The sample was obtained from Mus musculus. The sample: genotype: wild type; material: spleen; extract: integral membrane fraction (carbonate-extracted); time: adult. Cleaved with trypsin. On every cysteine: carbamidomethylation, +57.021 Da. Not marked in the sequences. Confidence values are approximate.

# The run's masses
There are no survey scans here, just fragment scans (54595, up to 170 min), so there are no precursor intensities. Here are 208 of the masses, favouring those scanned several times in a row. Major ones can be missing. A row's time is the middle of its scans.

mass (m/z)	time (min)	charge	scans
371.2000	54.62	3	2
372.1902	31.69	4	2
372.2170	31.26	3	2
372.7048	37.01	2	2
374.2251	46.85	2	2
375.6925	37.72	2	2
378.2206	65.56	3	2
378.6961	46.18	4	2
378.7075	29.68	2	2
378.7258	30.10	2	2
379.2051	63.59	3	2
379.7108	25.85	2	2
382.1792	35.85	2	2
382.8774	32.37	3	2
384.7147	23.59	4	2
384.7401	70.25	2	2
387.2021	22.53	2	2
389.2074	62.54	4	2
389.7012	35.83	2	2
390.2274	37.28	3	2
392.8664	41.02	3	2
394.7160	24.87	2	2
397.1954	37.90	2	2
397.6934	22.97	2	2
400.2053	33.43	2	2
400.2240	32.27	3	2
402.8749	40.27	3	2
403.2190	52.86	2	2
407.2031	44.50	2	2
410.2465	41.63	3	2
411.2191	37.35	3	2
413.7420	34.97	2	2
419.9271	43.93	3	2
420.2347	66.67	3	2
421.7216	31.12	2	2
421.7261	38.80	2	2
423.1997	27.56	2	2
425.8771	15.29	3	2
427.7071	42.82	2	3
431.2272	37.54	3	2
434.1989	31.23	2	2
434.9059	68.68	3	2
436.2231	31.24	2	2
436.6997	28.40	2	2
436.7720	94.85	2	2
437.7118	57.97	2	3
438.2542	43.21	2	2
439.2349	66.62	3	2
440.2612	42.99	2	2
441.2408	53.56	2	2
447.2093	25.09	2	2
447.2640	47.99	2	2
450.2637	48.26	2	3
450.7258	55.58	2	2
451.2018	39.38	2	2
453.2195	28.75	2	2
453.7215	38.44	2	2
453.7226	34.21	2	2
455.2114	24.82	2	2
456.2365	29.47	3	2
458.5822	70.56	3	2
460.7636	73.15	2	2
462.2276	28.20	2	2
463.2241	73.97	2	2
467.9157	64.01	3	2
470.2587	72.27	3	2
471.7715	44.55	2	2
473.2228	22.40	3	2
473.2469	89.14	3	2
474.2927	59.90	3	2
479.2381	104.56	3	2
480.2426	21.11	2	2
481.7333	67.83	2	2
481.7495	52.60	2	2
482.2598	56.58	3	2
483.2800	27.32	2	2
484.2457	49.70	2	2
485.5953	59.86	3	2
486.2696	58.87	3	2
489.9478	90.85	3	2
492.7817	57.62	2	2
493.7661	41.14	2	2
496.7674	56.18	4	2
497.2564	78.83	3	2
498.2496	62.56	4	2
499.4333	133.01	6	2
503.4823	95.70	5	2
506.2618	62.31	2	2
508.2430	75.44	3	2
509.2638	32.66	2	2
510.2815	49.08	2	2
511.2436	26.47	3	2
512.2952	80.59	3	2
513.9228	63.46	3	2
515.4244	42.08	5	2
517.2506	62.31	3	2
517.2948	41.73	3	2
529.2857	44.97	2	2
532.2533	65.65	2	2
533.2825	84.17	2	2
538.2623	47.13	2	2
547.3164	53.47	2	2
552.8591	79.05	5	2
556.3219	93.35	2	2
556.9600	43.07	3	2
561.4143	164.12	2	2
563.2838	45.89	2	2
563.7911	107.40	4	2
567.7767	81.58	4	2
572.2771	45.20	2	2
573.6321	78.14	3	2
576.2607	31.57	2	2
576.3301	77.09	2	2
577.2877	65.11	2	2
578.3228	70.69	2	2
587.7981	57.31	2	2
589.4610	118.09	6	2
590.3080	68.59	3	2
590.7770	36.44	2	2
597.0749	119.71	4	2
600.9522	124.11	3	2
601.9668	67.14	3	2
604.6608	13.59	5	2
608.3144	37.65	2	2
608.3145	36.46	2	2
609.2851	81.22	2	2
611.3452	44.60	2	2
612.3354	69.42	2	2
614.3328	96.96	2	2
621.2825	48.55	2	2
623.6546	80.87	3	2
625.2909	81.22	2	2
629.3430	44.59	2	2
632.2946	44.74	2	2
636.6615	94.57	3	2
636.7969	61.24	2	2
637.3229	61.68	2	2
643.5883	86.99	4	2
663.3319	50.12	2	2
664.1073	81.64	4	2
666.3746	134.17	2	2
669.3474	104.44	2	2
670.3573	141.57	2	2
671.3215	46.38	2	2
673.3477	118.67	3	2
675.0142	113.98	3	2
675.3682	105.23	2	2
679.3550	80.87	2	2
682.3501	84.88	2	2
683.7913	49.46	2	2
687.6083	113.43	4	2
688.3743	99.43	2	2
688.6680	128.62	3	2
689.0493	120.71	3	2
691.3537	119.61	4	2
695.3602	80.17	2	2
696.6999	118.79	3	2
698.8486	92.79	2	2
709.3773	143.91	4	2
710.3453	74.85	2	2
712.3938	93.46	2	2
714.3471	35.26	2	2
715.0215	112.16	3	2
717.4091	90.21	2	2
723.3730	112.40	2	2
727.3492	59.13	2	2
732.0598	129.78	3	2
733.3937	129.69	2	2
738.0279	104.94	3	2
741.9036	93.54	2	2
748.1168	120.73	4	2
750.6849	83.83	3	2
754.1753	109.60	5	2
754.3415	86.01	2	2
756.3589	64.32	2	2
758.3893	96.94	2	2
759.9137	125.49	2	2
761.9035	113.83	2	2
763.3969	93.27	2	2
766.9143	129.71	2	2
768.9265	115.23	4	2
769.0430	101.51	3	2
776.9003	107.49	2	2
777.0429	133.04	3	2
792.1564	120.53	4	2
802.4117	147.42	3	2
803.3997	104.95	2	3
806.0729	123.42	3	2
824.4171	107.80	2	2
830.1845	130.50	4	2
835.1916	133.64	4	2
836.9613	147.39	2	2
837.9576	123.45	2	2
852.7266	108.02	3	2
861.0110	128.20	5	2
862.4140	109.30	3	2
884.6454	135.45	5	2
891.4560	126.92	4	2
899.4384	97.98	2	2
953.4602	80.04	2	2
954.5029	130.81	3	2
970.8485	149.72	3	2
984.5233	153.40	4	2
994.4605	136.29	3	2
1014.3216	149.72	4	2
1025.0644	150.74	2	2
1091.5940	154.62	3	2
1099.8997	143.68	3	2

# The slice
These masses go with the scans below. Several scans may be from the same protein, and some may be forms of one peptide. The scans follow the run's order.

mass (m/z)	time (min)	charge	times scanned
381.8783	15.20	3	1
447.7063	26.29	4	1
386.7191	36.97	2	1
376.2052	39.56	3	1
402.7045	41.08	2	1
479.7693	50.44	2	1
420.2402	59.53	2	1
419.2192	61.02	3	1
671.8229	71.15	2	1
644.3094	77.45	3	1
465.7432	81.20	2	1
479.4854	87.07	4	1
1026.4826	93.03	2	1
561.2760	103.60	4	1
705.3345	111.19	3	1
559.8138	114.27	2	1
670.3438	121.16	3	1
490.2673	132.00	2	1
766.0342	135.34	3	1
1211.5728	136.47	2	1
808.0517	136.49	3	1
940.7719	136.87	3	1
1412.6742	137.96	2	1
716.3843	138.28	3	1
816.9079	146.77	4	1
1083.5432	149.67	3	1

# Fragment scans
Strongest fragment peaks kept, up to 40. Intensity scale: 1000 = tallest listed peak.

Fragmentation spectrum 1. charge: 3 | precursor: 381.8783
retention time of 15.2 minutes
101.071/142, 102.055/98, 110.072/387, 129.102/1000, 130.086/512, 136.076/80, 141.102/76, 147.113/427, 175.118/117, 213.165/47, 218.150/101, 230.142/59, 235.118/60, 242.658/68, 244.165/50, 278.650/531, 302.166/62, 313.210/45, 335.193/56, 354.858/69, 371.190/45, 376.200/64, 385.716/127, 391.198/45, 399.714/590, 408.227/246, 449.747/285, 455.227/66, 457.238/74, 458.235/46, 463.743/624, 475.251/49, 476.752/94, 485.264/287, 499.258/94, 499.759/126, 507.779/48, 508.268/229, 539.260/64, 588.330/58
Candidate: RRQDLEQAK (confidence 0.99)
Protein: Coiled-coil and C2 domain-containing protein 1B (Cc2d1b, Q8BRN9)
Marked peaks: 147.113 is y_1 +K | 218.150 is y_2 +A | 475.251 is y_4 +EQ | 588.330 is y_5 +L | 313.210 is b_2 +RR | 278.650 is b_4²⁺ +QD | 335.193 is b_5²⁺ +L | 399.714 is b_6²⁺ +E | 463.743 is b_7²⁺ +Q | 499.258 is b_8²⁺ +A | 129.102 is y_1-H2O | 130.086 is y_1-NH3 | 457.238 is y_4-H2O | 391.198 is b_6-NH3²⁺ | 455.227 is b_7-NH3²⁺ | 376.200 is precursor-NH3³⁺ | 371.190 is internal LEQ | 101.071 is Imm-Q | 102.055 is Imm-E

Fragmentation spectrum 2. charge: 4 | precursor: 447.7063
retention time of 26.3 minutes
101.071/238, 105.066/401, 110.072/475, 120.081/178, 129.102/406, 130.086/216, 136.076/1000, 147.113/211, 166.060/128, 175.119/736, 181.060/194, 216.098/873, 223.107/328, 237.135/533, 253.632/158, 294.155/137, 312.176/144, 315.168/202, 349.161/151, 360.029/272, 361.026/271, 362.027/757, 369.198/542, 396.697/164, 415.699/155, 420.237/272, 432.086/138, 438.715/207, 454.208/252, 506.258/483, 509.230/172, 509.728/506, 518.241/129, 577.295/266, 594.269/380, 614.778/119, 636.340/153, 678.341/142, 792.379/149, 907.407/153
Candidate: SQVSYSTQDNTAHGHR (confidence 0.99)
Protein: Integrin beta-4 (Itgb4, A2A863)
Marked peaks: 175.119 is y_1 +R | 312.176 is y_2 +H | 369.198 is y_3 +G | 506.258 is y_4 +H | 253.632 is y_4²⁺ | 577.295 is y_5 +A | 678.341 is y_6 +T | 792.379 is y_7 +N | 396.697 is y_7²⁺ | 907.407 is y_8 +D | 454.208 is y_8²⁺ | 518.241 is y_9²⁺ +Q | 216.098 is b_2 +SQ | 315.168 is b_3 +V | 509.230 is y_9-H2O²⁺ | 509.728 is y_9-NH3²⁺ | 101.071 is Imm-Q | 110.072 is Imm-H | 136.076 is Imm-Y

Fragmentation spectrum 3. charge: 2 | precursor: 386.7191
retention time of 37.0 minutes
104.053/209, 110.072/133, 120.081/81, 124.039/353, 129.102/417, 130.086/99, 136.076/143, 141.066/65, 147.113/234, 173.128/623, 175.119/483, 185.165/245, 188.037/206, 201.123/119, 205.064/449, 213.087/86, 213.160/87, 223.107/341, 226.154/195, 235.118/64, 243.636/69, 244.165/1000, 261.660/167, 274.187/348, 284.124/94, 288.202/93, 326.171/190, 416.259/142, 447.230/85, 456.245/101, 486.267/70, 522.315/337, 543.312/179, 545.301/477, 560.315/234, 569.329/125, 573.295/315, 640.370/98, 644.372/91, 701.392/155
Candidate: AGVEQLR (confidence 0.99)
Protein: Phosphatidylglycerophosphatase and protein-tyrosine phosphatase 1 (Ptpmt1, Q66GT5)
Marked peaks: 175.119 is y_1 +R | 288.202 is y_2 +L | 416.259 is y_3 +Q | 545.301 is y_4 +E | 644.372 is y_5 +V | 701.392 is y_6 +G

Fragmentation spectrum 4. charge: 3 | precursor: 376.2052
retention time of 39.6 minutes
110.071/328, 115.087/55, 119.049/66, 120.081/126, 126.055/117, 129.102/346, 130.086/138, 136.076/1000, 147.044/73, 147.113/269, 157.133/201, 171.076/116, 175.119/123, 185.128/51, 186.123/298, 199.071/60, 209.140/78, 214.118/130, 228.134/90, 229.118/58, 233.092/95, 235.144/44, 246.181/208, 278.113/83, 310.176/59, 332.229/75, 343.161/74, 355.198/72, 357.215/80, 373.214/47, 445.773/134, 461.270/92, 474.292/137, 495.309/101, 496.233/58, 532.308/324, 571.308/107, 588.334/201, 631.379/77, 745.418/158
Candidate: none found

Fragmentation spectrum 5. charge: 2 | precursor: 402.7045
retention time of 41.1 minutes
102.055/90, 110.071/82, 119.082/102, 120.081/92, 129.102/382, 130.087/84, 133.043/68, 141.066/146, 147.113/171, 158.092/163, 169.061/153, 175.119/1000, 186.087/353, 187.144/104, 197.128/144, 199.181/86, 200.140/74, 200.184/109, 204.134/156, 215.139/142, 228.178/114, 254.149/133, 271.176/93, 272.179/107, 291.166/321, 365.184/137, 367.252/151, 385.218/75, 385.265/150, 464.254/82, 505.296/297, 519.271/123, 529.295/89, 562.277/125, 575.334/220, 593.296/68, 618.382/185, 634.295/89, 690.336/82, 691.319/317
Candidate: IGDALCR (confidence 0.99)
Protein: G-protein coupled receptor 183 (Gpr183, Q3U6B2)
Marked peaks: 175.119 is y_1 +R | 519.271 is y_4 +ALC | 634.295 is y_5 +D | 691.319 is y_6 +G | 158.092 is y_1-NH3 | 133.043 is Imm-C(cam)

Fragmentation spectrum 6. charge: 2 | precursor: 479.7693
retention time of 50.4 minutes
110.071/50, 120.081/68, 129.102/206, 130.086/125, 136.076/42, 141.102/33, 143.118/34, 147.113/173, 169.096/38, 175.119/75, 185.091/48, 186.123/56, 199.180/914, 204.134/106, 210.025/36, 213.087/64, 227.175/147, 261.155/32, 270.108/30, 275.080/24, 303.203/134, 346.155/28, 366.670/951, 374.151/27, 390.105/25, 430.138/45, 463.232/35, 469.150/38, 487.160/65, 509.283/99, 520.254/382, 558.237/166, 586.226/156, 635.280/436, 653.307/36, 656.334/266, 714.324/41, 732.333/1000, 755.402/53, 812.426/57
Candidate: (fo)-TRLAADVGK (confidence 0.25); or T(fo)RLAADVGK (confidence 0.10)
The peaks do not settle the modification site.
Protein: ADP/ATP translocase 1 (Slc25a4, P48962) (or a close relative), if the peptide is right
Marked peaks (best match): 147.113 is y_1 +K | 204.134 is y_2 +G | 303.203 is y_3 +V | 656.334 is b_6 | 755.402 is b_7 +V | 812.426 is b_8 +G | 129.102 is y_1-H2O | 130.086 is y_1-NH3 | 186.123 is y_2-H2O

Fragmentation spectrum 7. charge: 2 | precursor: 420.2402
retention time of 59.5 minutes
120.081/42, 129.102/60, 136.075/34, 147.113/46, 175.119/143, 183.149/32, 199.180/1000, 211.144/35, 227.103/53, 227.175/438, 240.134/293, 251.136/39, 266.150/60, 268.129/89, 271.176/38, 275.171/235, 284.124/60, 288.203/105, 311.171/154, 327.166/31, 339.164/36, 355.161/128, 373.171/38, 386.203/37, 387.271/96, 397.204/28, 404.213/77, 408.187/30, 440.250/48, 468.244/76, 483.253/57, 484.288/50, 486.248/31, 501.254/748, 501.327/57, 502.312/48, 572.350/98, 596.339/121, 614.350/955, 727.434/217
Candidate: GN(-nh3)LANVIR (confidence 0.40)
Protein: ADP/ATP translocase 1 (Slc25a4, P48962) (or a close relative), if the peptide is right
Marked peaks: 175.119 is y_1 +R | 288.203 is y_2 +I | 387.271 is y_3 +V | 572.350 is y_5 +AN | 268.129 is b_3 +GN(-nh3)L | 339.164 is b_4 +A | 271.176 is y_2-NH3 | 484.288 is y_4-NH3 | 240.134 is a_3 | 311.171 is a_4

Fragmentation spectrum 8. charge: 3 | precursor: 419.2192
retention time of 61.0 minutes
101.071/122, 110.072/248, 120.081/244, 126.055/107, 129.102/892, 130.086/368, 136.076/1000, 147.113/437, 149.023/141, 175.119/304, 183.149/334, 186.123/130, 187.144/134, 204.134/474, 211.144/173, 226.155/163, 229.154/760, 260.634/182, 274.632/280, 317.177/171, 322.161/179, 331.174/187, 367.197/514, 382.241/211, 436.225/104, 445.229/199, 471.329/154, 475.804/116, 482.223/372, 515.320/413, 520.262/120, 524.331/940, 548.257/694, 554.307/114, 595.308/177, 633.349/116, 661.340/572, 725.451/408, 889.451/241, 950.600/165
Candidate: (fo)-HRPELIDYGK (confidence 0.75)
Protein: Alpha-actinin-1 (Actn1, Q7TPR4), if the peptide is right
Marked peaks: 147.113 is y_1 +K | 204.134 is y_2 +G | 367.197 is y_3 +Y | 482.223 is y_4 +D | 595.308 is y_5 +I | 322.161 is b_2 +(fo)-HR | 548.257 is b_4 +PE | 274.632 is b_4²⁺ | 661.340 is b_5 +L | 331.174 is b_5²⁺ | 889.451 is b_7 +ID | 445.229 is b_7²⁺ | 129.102 is y_1-H2O | 130.086 is y_1-NH3 | 186.123 is y_2-H2O | 436.225 is b_7-H2O²⁺ | 520.262 is a_4 | 633.349 is a_5 | 110.072 is Imm-H | 136.076 is Imm-Y

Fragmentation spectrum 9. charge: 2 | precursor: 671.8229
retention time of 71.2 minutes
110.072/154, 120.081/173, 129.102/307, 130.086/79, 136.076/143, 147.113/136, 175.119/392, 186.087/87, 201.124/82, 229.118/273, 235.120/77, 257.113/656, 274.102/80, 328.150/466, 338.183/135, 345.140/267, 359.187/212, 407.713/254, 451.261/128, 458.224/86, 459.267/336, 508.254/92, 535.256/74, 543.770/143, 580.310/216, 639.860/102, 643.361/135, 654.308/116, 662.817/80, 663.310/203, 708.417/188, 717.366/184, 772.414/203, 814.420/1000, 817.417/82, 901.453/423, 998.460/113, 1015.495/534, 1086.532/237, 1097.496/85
Candidate: none found

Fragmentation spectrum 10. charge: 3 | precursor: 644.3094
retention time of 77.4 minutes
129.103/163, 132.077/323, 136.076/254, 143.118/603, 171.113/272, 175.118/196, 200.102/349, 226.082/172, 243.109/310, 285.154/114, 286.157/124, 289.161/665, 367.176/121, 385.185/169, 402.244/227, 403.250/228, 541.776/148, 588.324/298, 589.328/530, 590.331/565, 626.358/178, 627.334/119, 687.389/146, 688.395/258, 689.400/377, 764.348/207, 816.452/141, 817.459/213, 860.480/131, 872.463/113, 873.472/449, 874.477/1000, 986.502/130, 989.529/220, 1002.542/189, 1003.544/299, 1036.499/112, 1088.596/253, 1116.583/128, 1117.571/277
Candidate: KGADIM(ox)YTGTLDCWRK (confidence 0.60)
Protein: ADP/ATP translocase 1 (Slc25a4, P48962), if the peptide is right
Marked peaks: 764.348 is y_5 | 129.103 is y_1-H2O | 136.076 is Imm-Y
Probable second peptide in the scan: GINQGQVWIGGR [z=2] - 171.113 is b_2 | 175.118 is y_1 | 285.154 is b_3 | 289.161 is y_3 | 402.244 is y_4 | 588.324 is y_5 | 687.389 is y_6

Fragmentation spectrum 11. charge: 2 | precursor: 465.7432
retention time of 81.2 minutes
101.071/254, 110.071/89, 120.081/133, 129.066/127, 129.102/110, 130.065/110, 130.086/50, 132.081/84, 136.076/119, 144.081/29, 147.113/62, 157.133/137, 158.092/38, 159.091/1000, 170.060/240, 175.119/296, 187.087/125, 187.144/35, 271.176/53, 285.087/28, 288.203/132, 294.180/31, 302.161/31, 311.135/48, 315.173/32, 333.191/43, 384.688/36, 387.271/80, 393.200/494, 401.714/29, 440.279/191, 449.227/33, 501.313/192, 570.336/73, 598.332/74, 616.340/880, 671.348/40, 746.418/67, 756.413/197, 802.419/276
Candidate: GAWS(fo)NVLR (confidence 0.90)
Protein: ADP/ATP translocase 1 (Slc25a4, P48962) (or a close relative)
Marked peaks: 175.119 is y_1 +R | 288.203 is y_2 +L | 387.271 is y_3 +V | 501.313 is y_4 +N | 616.340 is y_5 +S(fo) | 802.419 is y_6 +W | 401.714 is y_6²⁺ | 129.066 is b_2 +GA | 158.092 is y_1-NH3 | 271.176 is y_2-NH3 | 598.332 is y_5-H2O | 393.200 is y_6-NH3²⁺ | 101.071 is a_2 | 159.091 is Imm-W

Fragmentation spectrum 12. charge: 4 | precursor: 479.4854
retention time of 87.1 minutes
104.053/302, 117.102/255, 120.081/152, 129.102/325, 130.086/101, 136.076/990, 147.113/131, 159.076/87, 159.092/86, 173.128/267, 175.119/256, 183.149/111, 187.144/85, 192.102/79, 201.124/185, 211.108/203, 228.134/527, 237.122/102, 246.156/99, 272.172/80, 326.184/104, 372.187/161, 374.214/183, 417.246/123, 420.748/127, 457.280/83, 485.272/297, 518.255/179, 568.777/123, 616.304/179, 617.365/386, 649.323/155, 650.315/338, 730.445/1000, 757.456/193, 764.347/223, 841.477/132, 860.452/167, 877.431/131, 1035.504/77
Candidate: KGADIMYTGTLDCWRK (confidence 0.99)
Protein: ADP/ATP translocase 1 (Slc25a4, P48962)
Marked peaks: 147.113 is y_1 +K | 649.323 is y_4 +CWR | 764.347 is y_5 +D | 877.431 is y_6 +L | 1035.504 is y_8 +GT | 518.255 is y_8²⁺ | 568.777 is y_9²⁺ +T | 650.315 is y_10²⁺ +Y | 372.187 is b_4 | 485.272 is b_5 +I | 616.304 is b_6 +M | 129.102 is y_1-H2O | 130.086 is y_1-NH3 | 120.081 is b_3-H2O²⁺ | 159.076 is internal TG | 104.053 is Imm-M | 136.076 is Imm-Y | 159.092 is Imm-W

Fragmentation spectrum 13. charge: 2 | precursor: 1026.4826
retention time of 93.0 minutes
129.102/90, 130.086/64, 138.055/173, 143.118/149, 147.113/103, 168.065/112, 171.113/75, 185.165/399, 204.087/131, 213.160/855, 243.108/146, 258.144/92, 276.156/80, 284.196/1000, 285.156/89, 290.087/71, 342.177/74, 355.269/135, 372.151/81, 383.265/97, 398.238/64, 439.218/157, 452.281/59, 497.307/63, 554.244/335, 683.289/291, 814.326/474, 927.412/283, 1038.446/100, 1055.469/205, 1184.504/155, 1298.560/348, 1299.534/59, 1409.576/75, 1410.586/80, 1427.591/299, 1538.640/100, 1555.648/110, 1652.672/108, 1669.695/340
Candidate: VLAVNQENEQLMEDYEK (confidence 0.99)
Protein: Alpha-actinin-1 (Actn1, Q7TPR4)
Marked peaks: 147.113 is y_1 +K | 276.156 is y_2 +E | 439.218 is y_3 +Y | 554.244 is y_4 +D | 683.289 is y_5 +E | 814.326 is y_6 +M | 927.412 is y_7 +L | 1055.469 is y_8 +Q | 1184.504 is y_9 +E | 1298.560 is y_10 +N | 1427.591 is y_11 +E | 1555.648 is y_12 +Q | 1669.695 is y_13 +N | 213.160 is b_2 +VL | 284.196 is b_3 +A | 383.265 is b_4 +V | 497.307 is b_5 +N | 129.102 is y_1-H2O | 130.086 is y_1-NH3 | 258.144 is y_2-H2O | 1038.446 is y_8-NH3 | 1409.576 is y_11-H2O | 1538.640 is y_12-NH3 | 1652.672 is y_13-NH3 | 185.165 is a_2 | 355.269 is a_4 | 143.118 is internal AV-CO | 171.113 is internal AV | 243.108 is internal NQ | 285.156 is internal AVN | 342.177 is internal VNQ | 372.151 is internal NQE | 398.238 is internal LAVN | 1410.586 is y_11-H2O isotope

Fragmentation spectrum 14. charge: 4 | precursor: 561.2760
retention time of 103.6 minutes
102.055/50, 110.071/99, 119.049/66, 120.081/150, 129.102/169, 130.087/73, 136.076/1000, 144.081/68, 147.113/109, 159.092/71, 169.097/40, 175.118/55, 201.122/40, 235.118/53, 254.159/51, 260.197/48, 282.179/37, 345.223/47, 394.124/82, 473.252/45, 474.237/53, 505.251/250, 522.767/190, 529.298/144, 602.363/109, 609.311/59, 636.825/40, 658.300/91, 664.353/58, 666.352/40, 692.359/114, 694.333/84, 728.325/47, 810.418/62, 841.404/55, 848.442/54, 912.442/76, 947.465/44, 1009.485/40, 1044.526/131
Candidate: KIASEYYDDLPHYNSWIK (confidence 0.99)
Protein: Sphingolipid delta(4)-desaturase DES1 (Degs1, O09005)
Marked peaks: 147.113 is y_1 +K | 260.197 is y_2 +I | 810.418 is y_6 | 947.465 is y_7 +H | 474.237 is y_7²⁺ | 1044.526 is y_8 +P | 522.767 is y_8²⁺ | 636.825 is y_10²⁺ +DL | 694.333 is y_11²⁺ +D | 529.298 is b_5 | 692.359 is b_6 +Y | 129.102 is y_1-H2O | 130.087 is y_1-NH3 | 235.118 is internal PH | 394.124 is internal YDD | 102.055 is Imm-E | 110.071 is Imm-H | 136.076 is Imm-Y | 159.092 is Imm-W
Probable second peptide in the scan: LPALQM(ox)FMR [z=2] - 175.118 is y_1 | 282.179 is b_3 | 728.325 is y_5 | 841.404 is y_6 | 912.442 is y_7

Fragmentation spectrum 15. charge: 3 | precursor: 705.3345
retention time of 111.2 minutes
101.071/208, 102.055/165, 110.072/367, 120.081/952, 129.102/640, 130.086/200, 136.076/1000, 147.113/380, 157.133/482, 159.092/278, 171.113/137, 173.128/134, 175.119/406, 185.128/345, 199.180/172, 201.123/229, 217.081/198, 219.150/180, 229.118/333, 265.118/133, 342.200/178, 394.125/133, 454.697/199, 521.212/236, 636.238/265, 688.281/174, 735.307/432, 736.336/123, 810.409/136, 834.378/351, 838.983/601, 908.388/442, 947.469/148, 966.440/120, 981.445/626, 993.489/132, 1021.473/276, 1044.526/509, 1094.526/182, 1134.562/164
Against scan 14, the neutral mass is about 128.09 Da lighter. Recurring here: scan 14's y_1, y_6, y_7 and y_8.
Candidate: IASEYYDDLPHYNSWIK (confidence 0.90)
Protein: Sphingolipid delta(4)-desaturase DES1 (Degs1, O09005)
Marked peaks: 147.113 is y_1 +K | 810.409 is y_6 | 947.469 is y_7 +H | 1044.526 is y_8 +P | 185.128 is b_2 +IA | 129.102 is y_1-H2O | 130.086 is y_1-NH3 | 157.133 is a_2 | 394.125 is internal YDD | 102.055 is Imm-E | 110.072 is Imm-H | 136.076 is Imm-Y | 159.092 is Imm-W

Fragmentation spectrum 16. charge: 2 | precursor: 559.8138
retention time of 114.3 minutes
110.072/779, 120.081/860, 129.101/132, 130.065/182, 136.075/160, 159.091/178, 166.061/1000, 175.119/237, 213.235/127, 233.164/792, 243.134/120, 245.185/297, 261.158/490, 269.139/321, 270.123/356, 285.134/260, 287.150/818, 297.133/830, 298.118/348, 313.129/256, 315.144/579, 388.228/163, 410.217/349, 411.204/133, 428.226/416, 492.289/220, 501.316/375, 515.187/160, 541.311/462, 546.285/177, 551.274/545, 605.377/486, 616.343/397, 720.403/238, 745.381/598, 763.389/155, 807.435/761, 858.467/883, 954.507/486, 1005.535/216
Candidate: LFLEDIVNR (confidence 0.99)
Protein: Lymphocyte antigen 75 (Ly75, Q60767)
Marked peaks: 175.119 is y_1 +R | 388.228 is y_3 +VN | 501.316 is y_4 +I | 616.343 is y_5 +D | 745.381 is y_6 +E | 858.467 is y_7 +L | 1005.535 is y_8 +F | 261.158 is b_2 +LF | 233.164 is a_2 | 120.081 is Imm-F

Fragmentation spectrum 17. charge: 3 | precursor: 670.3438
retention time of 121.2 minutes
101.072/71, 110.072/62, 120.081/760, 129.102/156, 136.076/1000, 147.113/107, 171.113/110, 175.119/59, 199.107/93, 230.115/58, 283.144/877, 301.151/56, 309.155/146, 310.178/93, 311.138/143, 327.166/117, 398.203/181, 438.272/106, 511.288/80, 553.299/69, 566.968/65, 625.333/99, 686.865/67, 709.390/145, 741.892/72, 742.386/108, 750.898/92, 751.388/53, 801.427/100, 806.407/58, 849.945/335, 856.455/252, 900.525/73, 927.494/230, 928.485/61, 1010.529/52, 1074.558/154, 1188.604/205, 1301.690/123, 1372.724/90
Candidate: YFPTQALNFAFK(fo)DKYK (confidence 0.90)
Protein: ADP/ATP translocase 1 (Slc25a4, P48962) (or a close relative)
Marked peaks: 147.113 is y_1 +K | 310.178 is y_2 +Y | 438.272 is y_3 +K | 553.299 is y_4 +D | 709.390 is y_5 +K(fo) | 856.455 is y_6 +F | 927.494 is y_7 +A | 1074.558 is y_8 +F | 1188.604 is y_9 +N | 1301.690 is y_10 +L | 1372.724 is y_11 +A | 686.865 is y_11²⁺ | 750.898 is y_12²⁺ +Q | 801.427 is y_13²⁺ +T | 849.945 is y_14²⁺ +P | 566.968 is y_14³⁺ | 311.138 is b_2 +YF | 129.102 is y_1-H2O | 741.892 is y_12-H2O²⁺ | 742.386 is y_12-NH3²⁺ | 283.144 is a_2 | 171.113 is internal PT-CO | 199.107 is internal PT | 230.115 is internal TQ | 301.151 is internal TQA | 309.155 is internal PTQ-H2O | 327.166 is internal PTQ | 398.203 is internal PTQA | 511.288 is internal PTQAL | 625.333 is internal PTQALN | 101.072 is Imm-Q | 120.081 is Imm-F | 136.076 is Imm-Y

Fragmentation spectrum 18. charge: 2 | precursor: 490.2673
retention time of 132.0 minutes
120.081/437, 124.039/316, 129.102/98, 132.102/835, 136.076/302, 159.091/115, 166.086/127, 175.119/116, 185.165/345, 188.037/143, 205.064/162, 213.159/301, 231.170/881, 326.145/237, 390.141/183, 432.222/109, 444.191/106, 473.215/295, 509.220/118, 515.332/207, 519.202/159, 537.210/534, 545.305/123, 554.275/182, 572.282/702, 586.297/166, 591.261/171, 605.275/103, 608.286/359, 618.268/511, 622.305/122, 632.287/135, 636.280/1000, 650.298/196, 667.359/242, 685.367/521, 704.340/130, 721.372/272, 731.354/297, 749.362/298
Candidate: GM(ox)GGAFVLVL (confidence 0.99)
Protein: ADP/ATP translocase 1 (Slc25a4, P48962) (or a close relative)
Marked peaks: 132.102 is y_1 +L | 231.170 is y_2 +V | 205.064 is b_2 +GM(ox) | 390.141 is b_5 +GGA | 537.210 is b_6 +F | 636.280 is b_7 +V | 749.362 is b_8 +L | 213.159 is y_2-H2O | 326.145 is b_5-CH4SO | 473.215 is b_6-CH4SO | 519.202 is b_6-H2O | 572.282 is b_7-CH4SO | 618.268 is b_7-H2O | 685.367 is b_8-CH4SO | 731.354 is b_8-H2O | 509.220 is a_6 | 608.286 is a_7 | 721.372 is a_8 | 120.081 is Imm-F

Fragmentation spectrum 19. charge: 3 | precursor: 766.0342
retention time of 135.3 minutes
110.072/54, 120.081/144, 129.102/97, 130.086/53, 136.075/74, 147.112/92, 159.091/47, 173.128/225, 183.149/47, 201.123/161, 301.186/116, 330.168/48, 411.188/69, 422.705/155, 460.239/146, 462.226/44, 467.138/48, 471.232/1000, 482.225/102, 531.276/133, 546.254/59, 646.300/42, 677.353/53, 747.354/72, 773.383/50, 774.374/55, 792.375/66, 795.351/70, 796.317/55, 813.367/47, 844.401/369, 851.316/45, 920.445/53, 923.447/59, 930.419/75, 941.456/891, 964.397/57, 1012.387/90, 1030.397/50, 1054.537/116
Candidate: no confident match

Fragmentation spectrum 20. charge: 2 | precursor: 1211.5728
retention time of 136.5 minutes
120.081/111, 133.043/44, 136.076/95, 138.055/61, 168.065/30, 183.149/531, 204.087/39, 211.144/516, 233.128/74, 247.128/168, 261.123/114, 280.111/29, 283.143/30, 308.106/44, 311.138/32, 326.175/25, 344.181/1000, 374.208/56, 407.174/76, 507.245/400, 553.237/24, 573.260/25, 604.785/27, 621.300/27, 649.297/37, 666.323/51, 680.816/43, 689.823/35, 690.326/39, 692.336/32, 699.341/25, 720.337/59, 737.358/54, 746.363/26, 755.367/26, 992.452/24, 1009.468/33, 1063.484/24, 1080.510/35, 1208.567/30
Candidate: YFAGNLASGGAAGATSLCFVYPLD (confidence 0.90)
Protein: ADP/ATP translocase 1 (Slc25a4, P48962) (or a close relative)
Marked peaks: 247.128 is y_2 +LD | 344.181 is y_3 +P | 507.245 is y_4 +Y | 311.138 is b_2 +YF | 553.237 is b_5 +AGN | 666.323 is b_6 +L | 737.358 is b_7 +A | 1009.468 is b_11 | 1080.510 is b_12 +A | 1208.567 is b_14 +GA | 326.175 is y_3-H2O | 649.297 is b_6-NH3 | 720.337 is b_7-NH3 | 992.452 is b_11-NH3 | 1063.484 is b_12-NH3 | 283.143 is a_2 | 183.149 is internal PL-CO | 211.144 is internal PL | 233.128 is internal YP-CO | 261.123 is internal YP | 280.111 is internal CF-CO | 308.106 is internal CF | 374.208 is internal YPL | 407.174 is internal CFV | 120.081 is Imm-F | 133.043 is Imm-C(cam) | 136.076 is Imm-Y

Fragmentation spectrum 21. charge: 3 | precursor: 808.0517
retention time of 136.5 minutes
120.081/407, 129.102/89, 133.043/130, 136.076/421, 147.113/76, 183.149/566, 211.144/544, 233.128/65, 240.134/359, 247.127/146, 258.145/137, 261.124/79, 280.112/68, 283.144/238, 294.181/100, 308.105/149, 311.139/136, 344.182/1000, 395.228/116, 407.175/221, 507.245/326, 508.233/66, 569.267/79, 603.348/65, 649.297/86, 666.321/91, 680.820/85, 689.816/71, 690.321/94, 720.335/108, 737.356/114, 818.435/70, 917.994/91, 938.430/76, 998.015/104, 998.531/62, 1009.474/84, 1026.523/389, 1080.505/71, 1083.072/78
Same neutral mass as scan 20, at another charge and at about the same time. The peaks in common include scan 20's b_2, b_6, b_7, b_11, b_12, y_2, y_3 and y_4.
Candidate: YFAGNLASGGAAGATSLCFVYPLD (confidence 0.90)
Protein: ADP/ATP translocase 1 (Slc25a4, P48962) (or a close relative)
Marked peaks: 247.127 is y_2 +LD | 344.182 is y_3 +P | 507.245 is y_4 +Y | 311.139 is b_2 +YF | 666.321 is b_6 | 737.356 is b_7 +A | 938.430 is b_10 +SGG | 1009.474 is b_11 +A | 1080.505 is b_12 +A | 649.297 is b_6-NH3 | 720.335 is b_7-NH3 | 283.144 is a_2 | 183.149 is internal PL-CO | 211.144 is internal PL | 233.128 is internal YP-CO | 261.124 is internal YP | 280.112 is internal CF-CO | 308.105 is internal CF | 407.175 is internal CFV | 120.081 is Imm-F | 133.043 is Imm-C(cam) | 136.076 is Imm-Y

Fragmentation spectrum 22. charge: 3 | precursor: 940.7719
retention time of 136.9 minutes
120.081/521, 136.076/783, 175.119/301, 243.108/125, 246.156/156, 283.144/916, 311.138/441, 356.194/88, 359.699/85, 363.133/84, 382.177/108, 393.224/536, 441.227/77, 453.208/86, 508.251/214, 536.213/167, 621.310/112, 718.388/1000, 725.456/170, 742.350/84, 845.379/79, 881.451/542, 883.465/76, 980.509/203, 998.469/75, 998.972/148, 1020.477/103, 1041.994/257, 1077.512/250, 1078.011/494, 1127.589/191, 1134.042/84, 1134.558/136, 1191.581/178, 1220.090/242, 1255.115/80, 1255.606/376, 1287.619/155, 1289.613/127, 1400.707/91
Candidate: no reliable match

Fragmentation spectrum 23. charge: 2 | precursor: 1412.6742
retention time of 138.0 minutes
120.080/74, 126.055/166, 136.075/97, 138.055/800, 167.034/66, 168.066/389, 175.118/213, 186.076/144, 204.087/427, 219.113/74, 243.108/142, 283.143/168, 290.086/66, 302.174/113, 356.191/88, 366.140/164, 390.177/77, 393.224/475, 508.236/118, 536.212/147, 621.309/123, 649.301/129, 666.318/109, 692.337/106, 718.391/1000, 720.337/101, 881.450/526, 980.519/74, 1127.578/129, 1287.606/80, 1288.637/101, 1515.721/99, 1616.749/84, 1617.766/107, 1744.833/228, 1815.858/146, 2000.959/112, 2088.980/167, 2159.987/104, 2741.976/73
Candidate: YFAGNLASGGAAGATS(fo)LCFVYPLDFAR (confidence 0.85)
Protein: ADP/ATP translocase 1 (Slc25a4, P48962) (or a close relative)
Marked peaks: 175.118 is y_1 +R | 393.224 is y_3 +FA | 718.391 is y_6 +PLD | 881.450 is y_7 +Y | 980.519 is y_8 +V | 1127.578 is y_9 +F | 1287.606 is y_10 +C | 1515.721 is y_12 +S(fo)L | 1616.749 is y_13 +T | 1744.833 is y_15 +GA | 1815.858 is y_16 +A | 2000.959 is y_19 +GGA | 666.318 is b_6 | 536.212 is b_5-NH3 | 649.301 is b_6-NH3 | 720.337 is b_7-NH3 | 2088.980 is b_21-H2O | 283.143 is a_2 | 219.113 is internal FA | 243.108 is internal AGN | 356.191 is internal AGNL | 390.177 is internal FAGN | 120.080 is Imm-F | 136.075 is Imm-Y | 1617.766 is y_13 isotope

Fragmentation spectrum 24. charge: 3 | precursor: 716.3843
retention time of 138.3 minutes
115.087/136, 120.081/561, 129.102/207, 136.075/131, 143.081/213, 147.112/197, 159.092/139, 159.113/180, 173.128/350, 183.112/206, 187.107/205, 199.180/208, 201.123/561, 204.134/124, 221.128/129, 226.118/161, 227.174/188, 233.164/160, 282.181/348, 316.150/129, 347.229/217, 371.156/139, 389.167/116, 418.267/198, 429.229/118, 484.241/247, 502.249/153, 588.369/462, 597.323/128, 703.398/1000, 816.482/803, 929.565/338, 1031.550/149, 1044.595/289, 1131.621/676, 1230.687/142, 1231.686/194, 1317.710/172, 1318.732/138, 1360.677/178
Candidate: no peptide assigned

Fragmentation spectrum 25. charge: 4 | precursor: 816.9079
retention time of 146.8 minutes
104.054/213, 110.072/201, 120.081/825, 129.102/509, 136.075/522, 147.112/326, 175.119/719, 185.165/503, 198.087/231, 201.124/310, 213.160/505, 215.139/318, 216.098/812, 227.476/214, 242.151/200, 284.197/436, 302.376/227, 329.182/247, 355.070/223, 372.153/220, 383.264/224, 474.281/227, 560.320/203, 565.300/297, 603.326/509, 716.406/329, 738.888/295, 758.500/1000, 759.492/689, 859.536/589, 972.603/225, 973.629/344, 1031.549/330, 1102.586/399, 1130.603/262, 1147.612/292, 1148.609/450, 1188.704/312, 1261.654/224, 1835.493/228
Relative to scan 13, the neutral mass is about 1212.65 Da heavier. Recurring here: scan 13's b_2, b_3 and b_4.
Candidate: VLAVNQENEQLM(ox)EDYEKLASDLLEWIR (confidence 0.90)
Protein: Alpha-actinin-1 (Actn1, Q7TPR4)
Marked peaks: 175.119 is y_1 +R | 474.281 is y_3 +WI | 603.326 is y_4 +E | 716.406 is y_5 +L | 1031.549 is y_8 +SDL | 1102.586 is y_9 +A | 213.160 is b_2 +VL | 284.197 is b_3 +A | 383.264 is b_4 +V | 185.165 is a_2 | 372.153 is internal NQE | 104.054 is Imm-M | 136.075 is Imm-Y

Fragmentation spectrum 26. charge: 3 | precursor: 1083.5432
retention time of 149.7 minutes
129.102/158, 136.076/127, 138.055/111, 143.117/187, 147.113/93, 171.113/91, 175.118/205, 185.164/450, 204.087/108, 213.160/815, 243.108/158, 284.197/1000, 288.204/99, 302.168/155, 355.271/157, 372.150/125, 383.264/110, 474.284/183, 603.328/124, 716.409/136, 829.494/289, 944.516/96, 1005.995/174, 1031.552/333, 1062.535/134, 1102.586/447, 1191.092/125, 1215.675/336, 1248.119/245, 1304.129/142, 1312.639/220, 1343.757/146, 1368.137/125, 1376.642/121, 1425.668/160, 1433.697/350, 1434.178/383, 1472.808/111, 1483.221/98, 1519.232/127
Relative to scan 25, this peptide measures about 15.99 Da lighter. Shared peaks include that scan's b_3, b_4, y_1, y_3, y_4, y_5, y_8 and y_9.
Candidate: VLAVNQENEQLMEDYEKLASDLLEWIR (confidence 0.99)
Protein: Alpha-actinin-1 (Actn1, Q7TPR4)
Marked peaks: 175.118 is y_1 +R | 288.204 is y_2 +I | 474.284 is y_3 +W | 603.328 is y_4 +E | 302.168 is y_4²⁺ | 716.409 is y_5 +L | 829.494 is y_6 +L | 944.516 is y_7 +D | 1031.552 is y_8 +S | 1102.586 is y_9 +A | 1215.675 is y_10 +L | 1343.757 is y_11 +K | 1472.808 is y_12 +E | 1005.995 is y_16²⁺ | 1062.535 is y_17²⁺ +L | 1191.092 is y_19²⁺ +EQ | 1248.119 is y_20²⁺ +N | 1312.639 is y_21²⁺ +E | 1376.642 is y_22²⁺ +Q | 1433.697 is y_23²⁺ +N | 1483.221 is y_24²⁺ +V | 213.160 is b_2 +VL | 284.197 is b_3 +A | 383.264 is b_4 +V | 1304.129 is y_21-NH3²⁺ | 1368.137 is y_22-NH3²⁺ | 185.164 is a_2 | 355.271 is a_4 | 143.117 is internal AV-CO | 171.113 is internal AV | 243.108 is internal NQ | 372.150 is internal NQE | 136.076 is Imm-Y

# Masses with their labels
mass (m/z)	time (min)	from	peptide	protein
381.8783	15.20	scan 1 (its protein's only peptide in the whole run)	RRQDLEQAK	Cc2d1b (rests on one peptide)
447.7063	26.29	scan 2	SQVSYSTQDNTAHGHR	Itgb4
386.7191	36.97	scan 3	AGVEQLR	Ptpmt1
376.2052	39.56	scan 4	no label	-
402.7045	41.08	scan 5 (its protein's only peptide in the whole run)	IGDALCR	Gpr183 (rests on one peptide)
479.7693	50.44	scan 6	(fo)-TRLAADVGK (only a guess)	Slc25a4 (or a close relative), if the peptide is right
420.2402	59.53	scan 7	GN(-nh3)LANVIR (only a guess)	Slc25a4 (or a close relative), if the peptide is right
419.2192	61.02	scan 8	(fo)-HRPELIDYGK (uncertain)	Actn1, if the peptide is right
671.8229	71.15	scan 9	no label	-
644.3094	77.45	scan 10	KGADIM(ox)YTGTLDCWRK (uncertain)	Slc25a4, if the peptide is right
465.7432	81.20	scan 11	GAWS(fo)NVLR	Slc25a4 (or a close relative)
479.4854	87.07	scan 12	KGADIMYTGTLDCWRK	Slc25a4
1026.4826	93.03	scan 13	VLAVNQENEQLMEDYEK	Actn1
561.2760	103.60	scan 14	KIASEYYDDLPHYNSWIK	Degs1
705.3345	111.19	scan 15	IASEYYDDLPHYNSWIK	Degs1
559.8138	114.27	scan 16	LFLEDIVNR	Ly75
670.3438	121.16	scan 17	YFPTQALNFAFK(fo)DKYK	Slc25a4 (or a close relative)
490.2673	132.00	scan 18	GM(ox)GGAFVLVL	Slc25a4 (or a close relative)
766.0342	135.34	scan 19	no label	-
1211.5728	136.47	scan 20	YFAGNLASGGAAGATSLCFVYPLD	Slc25a4 (or a close relative)
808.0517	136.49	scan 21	YFAGNLASGGAAGATSLCFVYPLD	Slc25a4 (or a close relative)
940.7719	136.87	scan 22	no label	-
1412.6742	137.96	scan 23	YFAGNLASGGAAGATS(fo)LCFVYPLDFAR	Slc25a4 (or a close relative)
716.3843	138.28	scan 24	no label	-
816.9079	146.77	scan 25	VLAVNQENEQLM(ox)EDYEKLASDLLEWIR	Actn1
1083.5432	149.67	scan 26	VLAVNQENEQLMEDYEKLASDLLEWIR	Actn1

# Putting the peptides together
- Scans 11, 12, 17, 18, 20, 21 and 23: 6 peptides of ADP/ATP translocase 1 (Slc25a4, P48962). These scans cover residues 81-96, 112-138, 245-260 and 273-290 of its 298 residues. 5 of the peptides could also come from a close relative. Scans 6, 7 and 10 may belong here too.
- Scans 13, 25 and 26: 2 peptides of Alpha-actinin-1 (Actn1, Q7TPR4). These scans cover residues 265-291 of its 892 residues. Scan 8 may belong here too.
- Scans 14 and 15: 2 peptides of Sphingolipid delta(4)-desaturase DES1 (Degs1, O09005). These scans cover residues 278-295 of its 323 residues.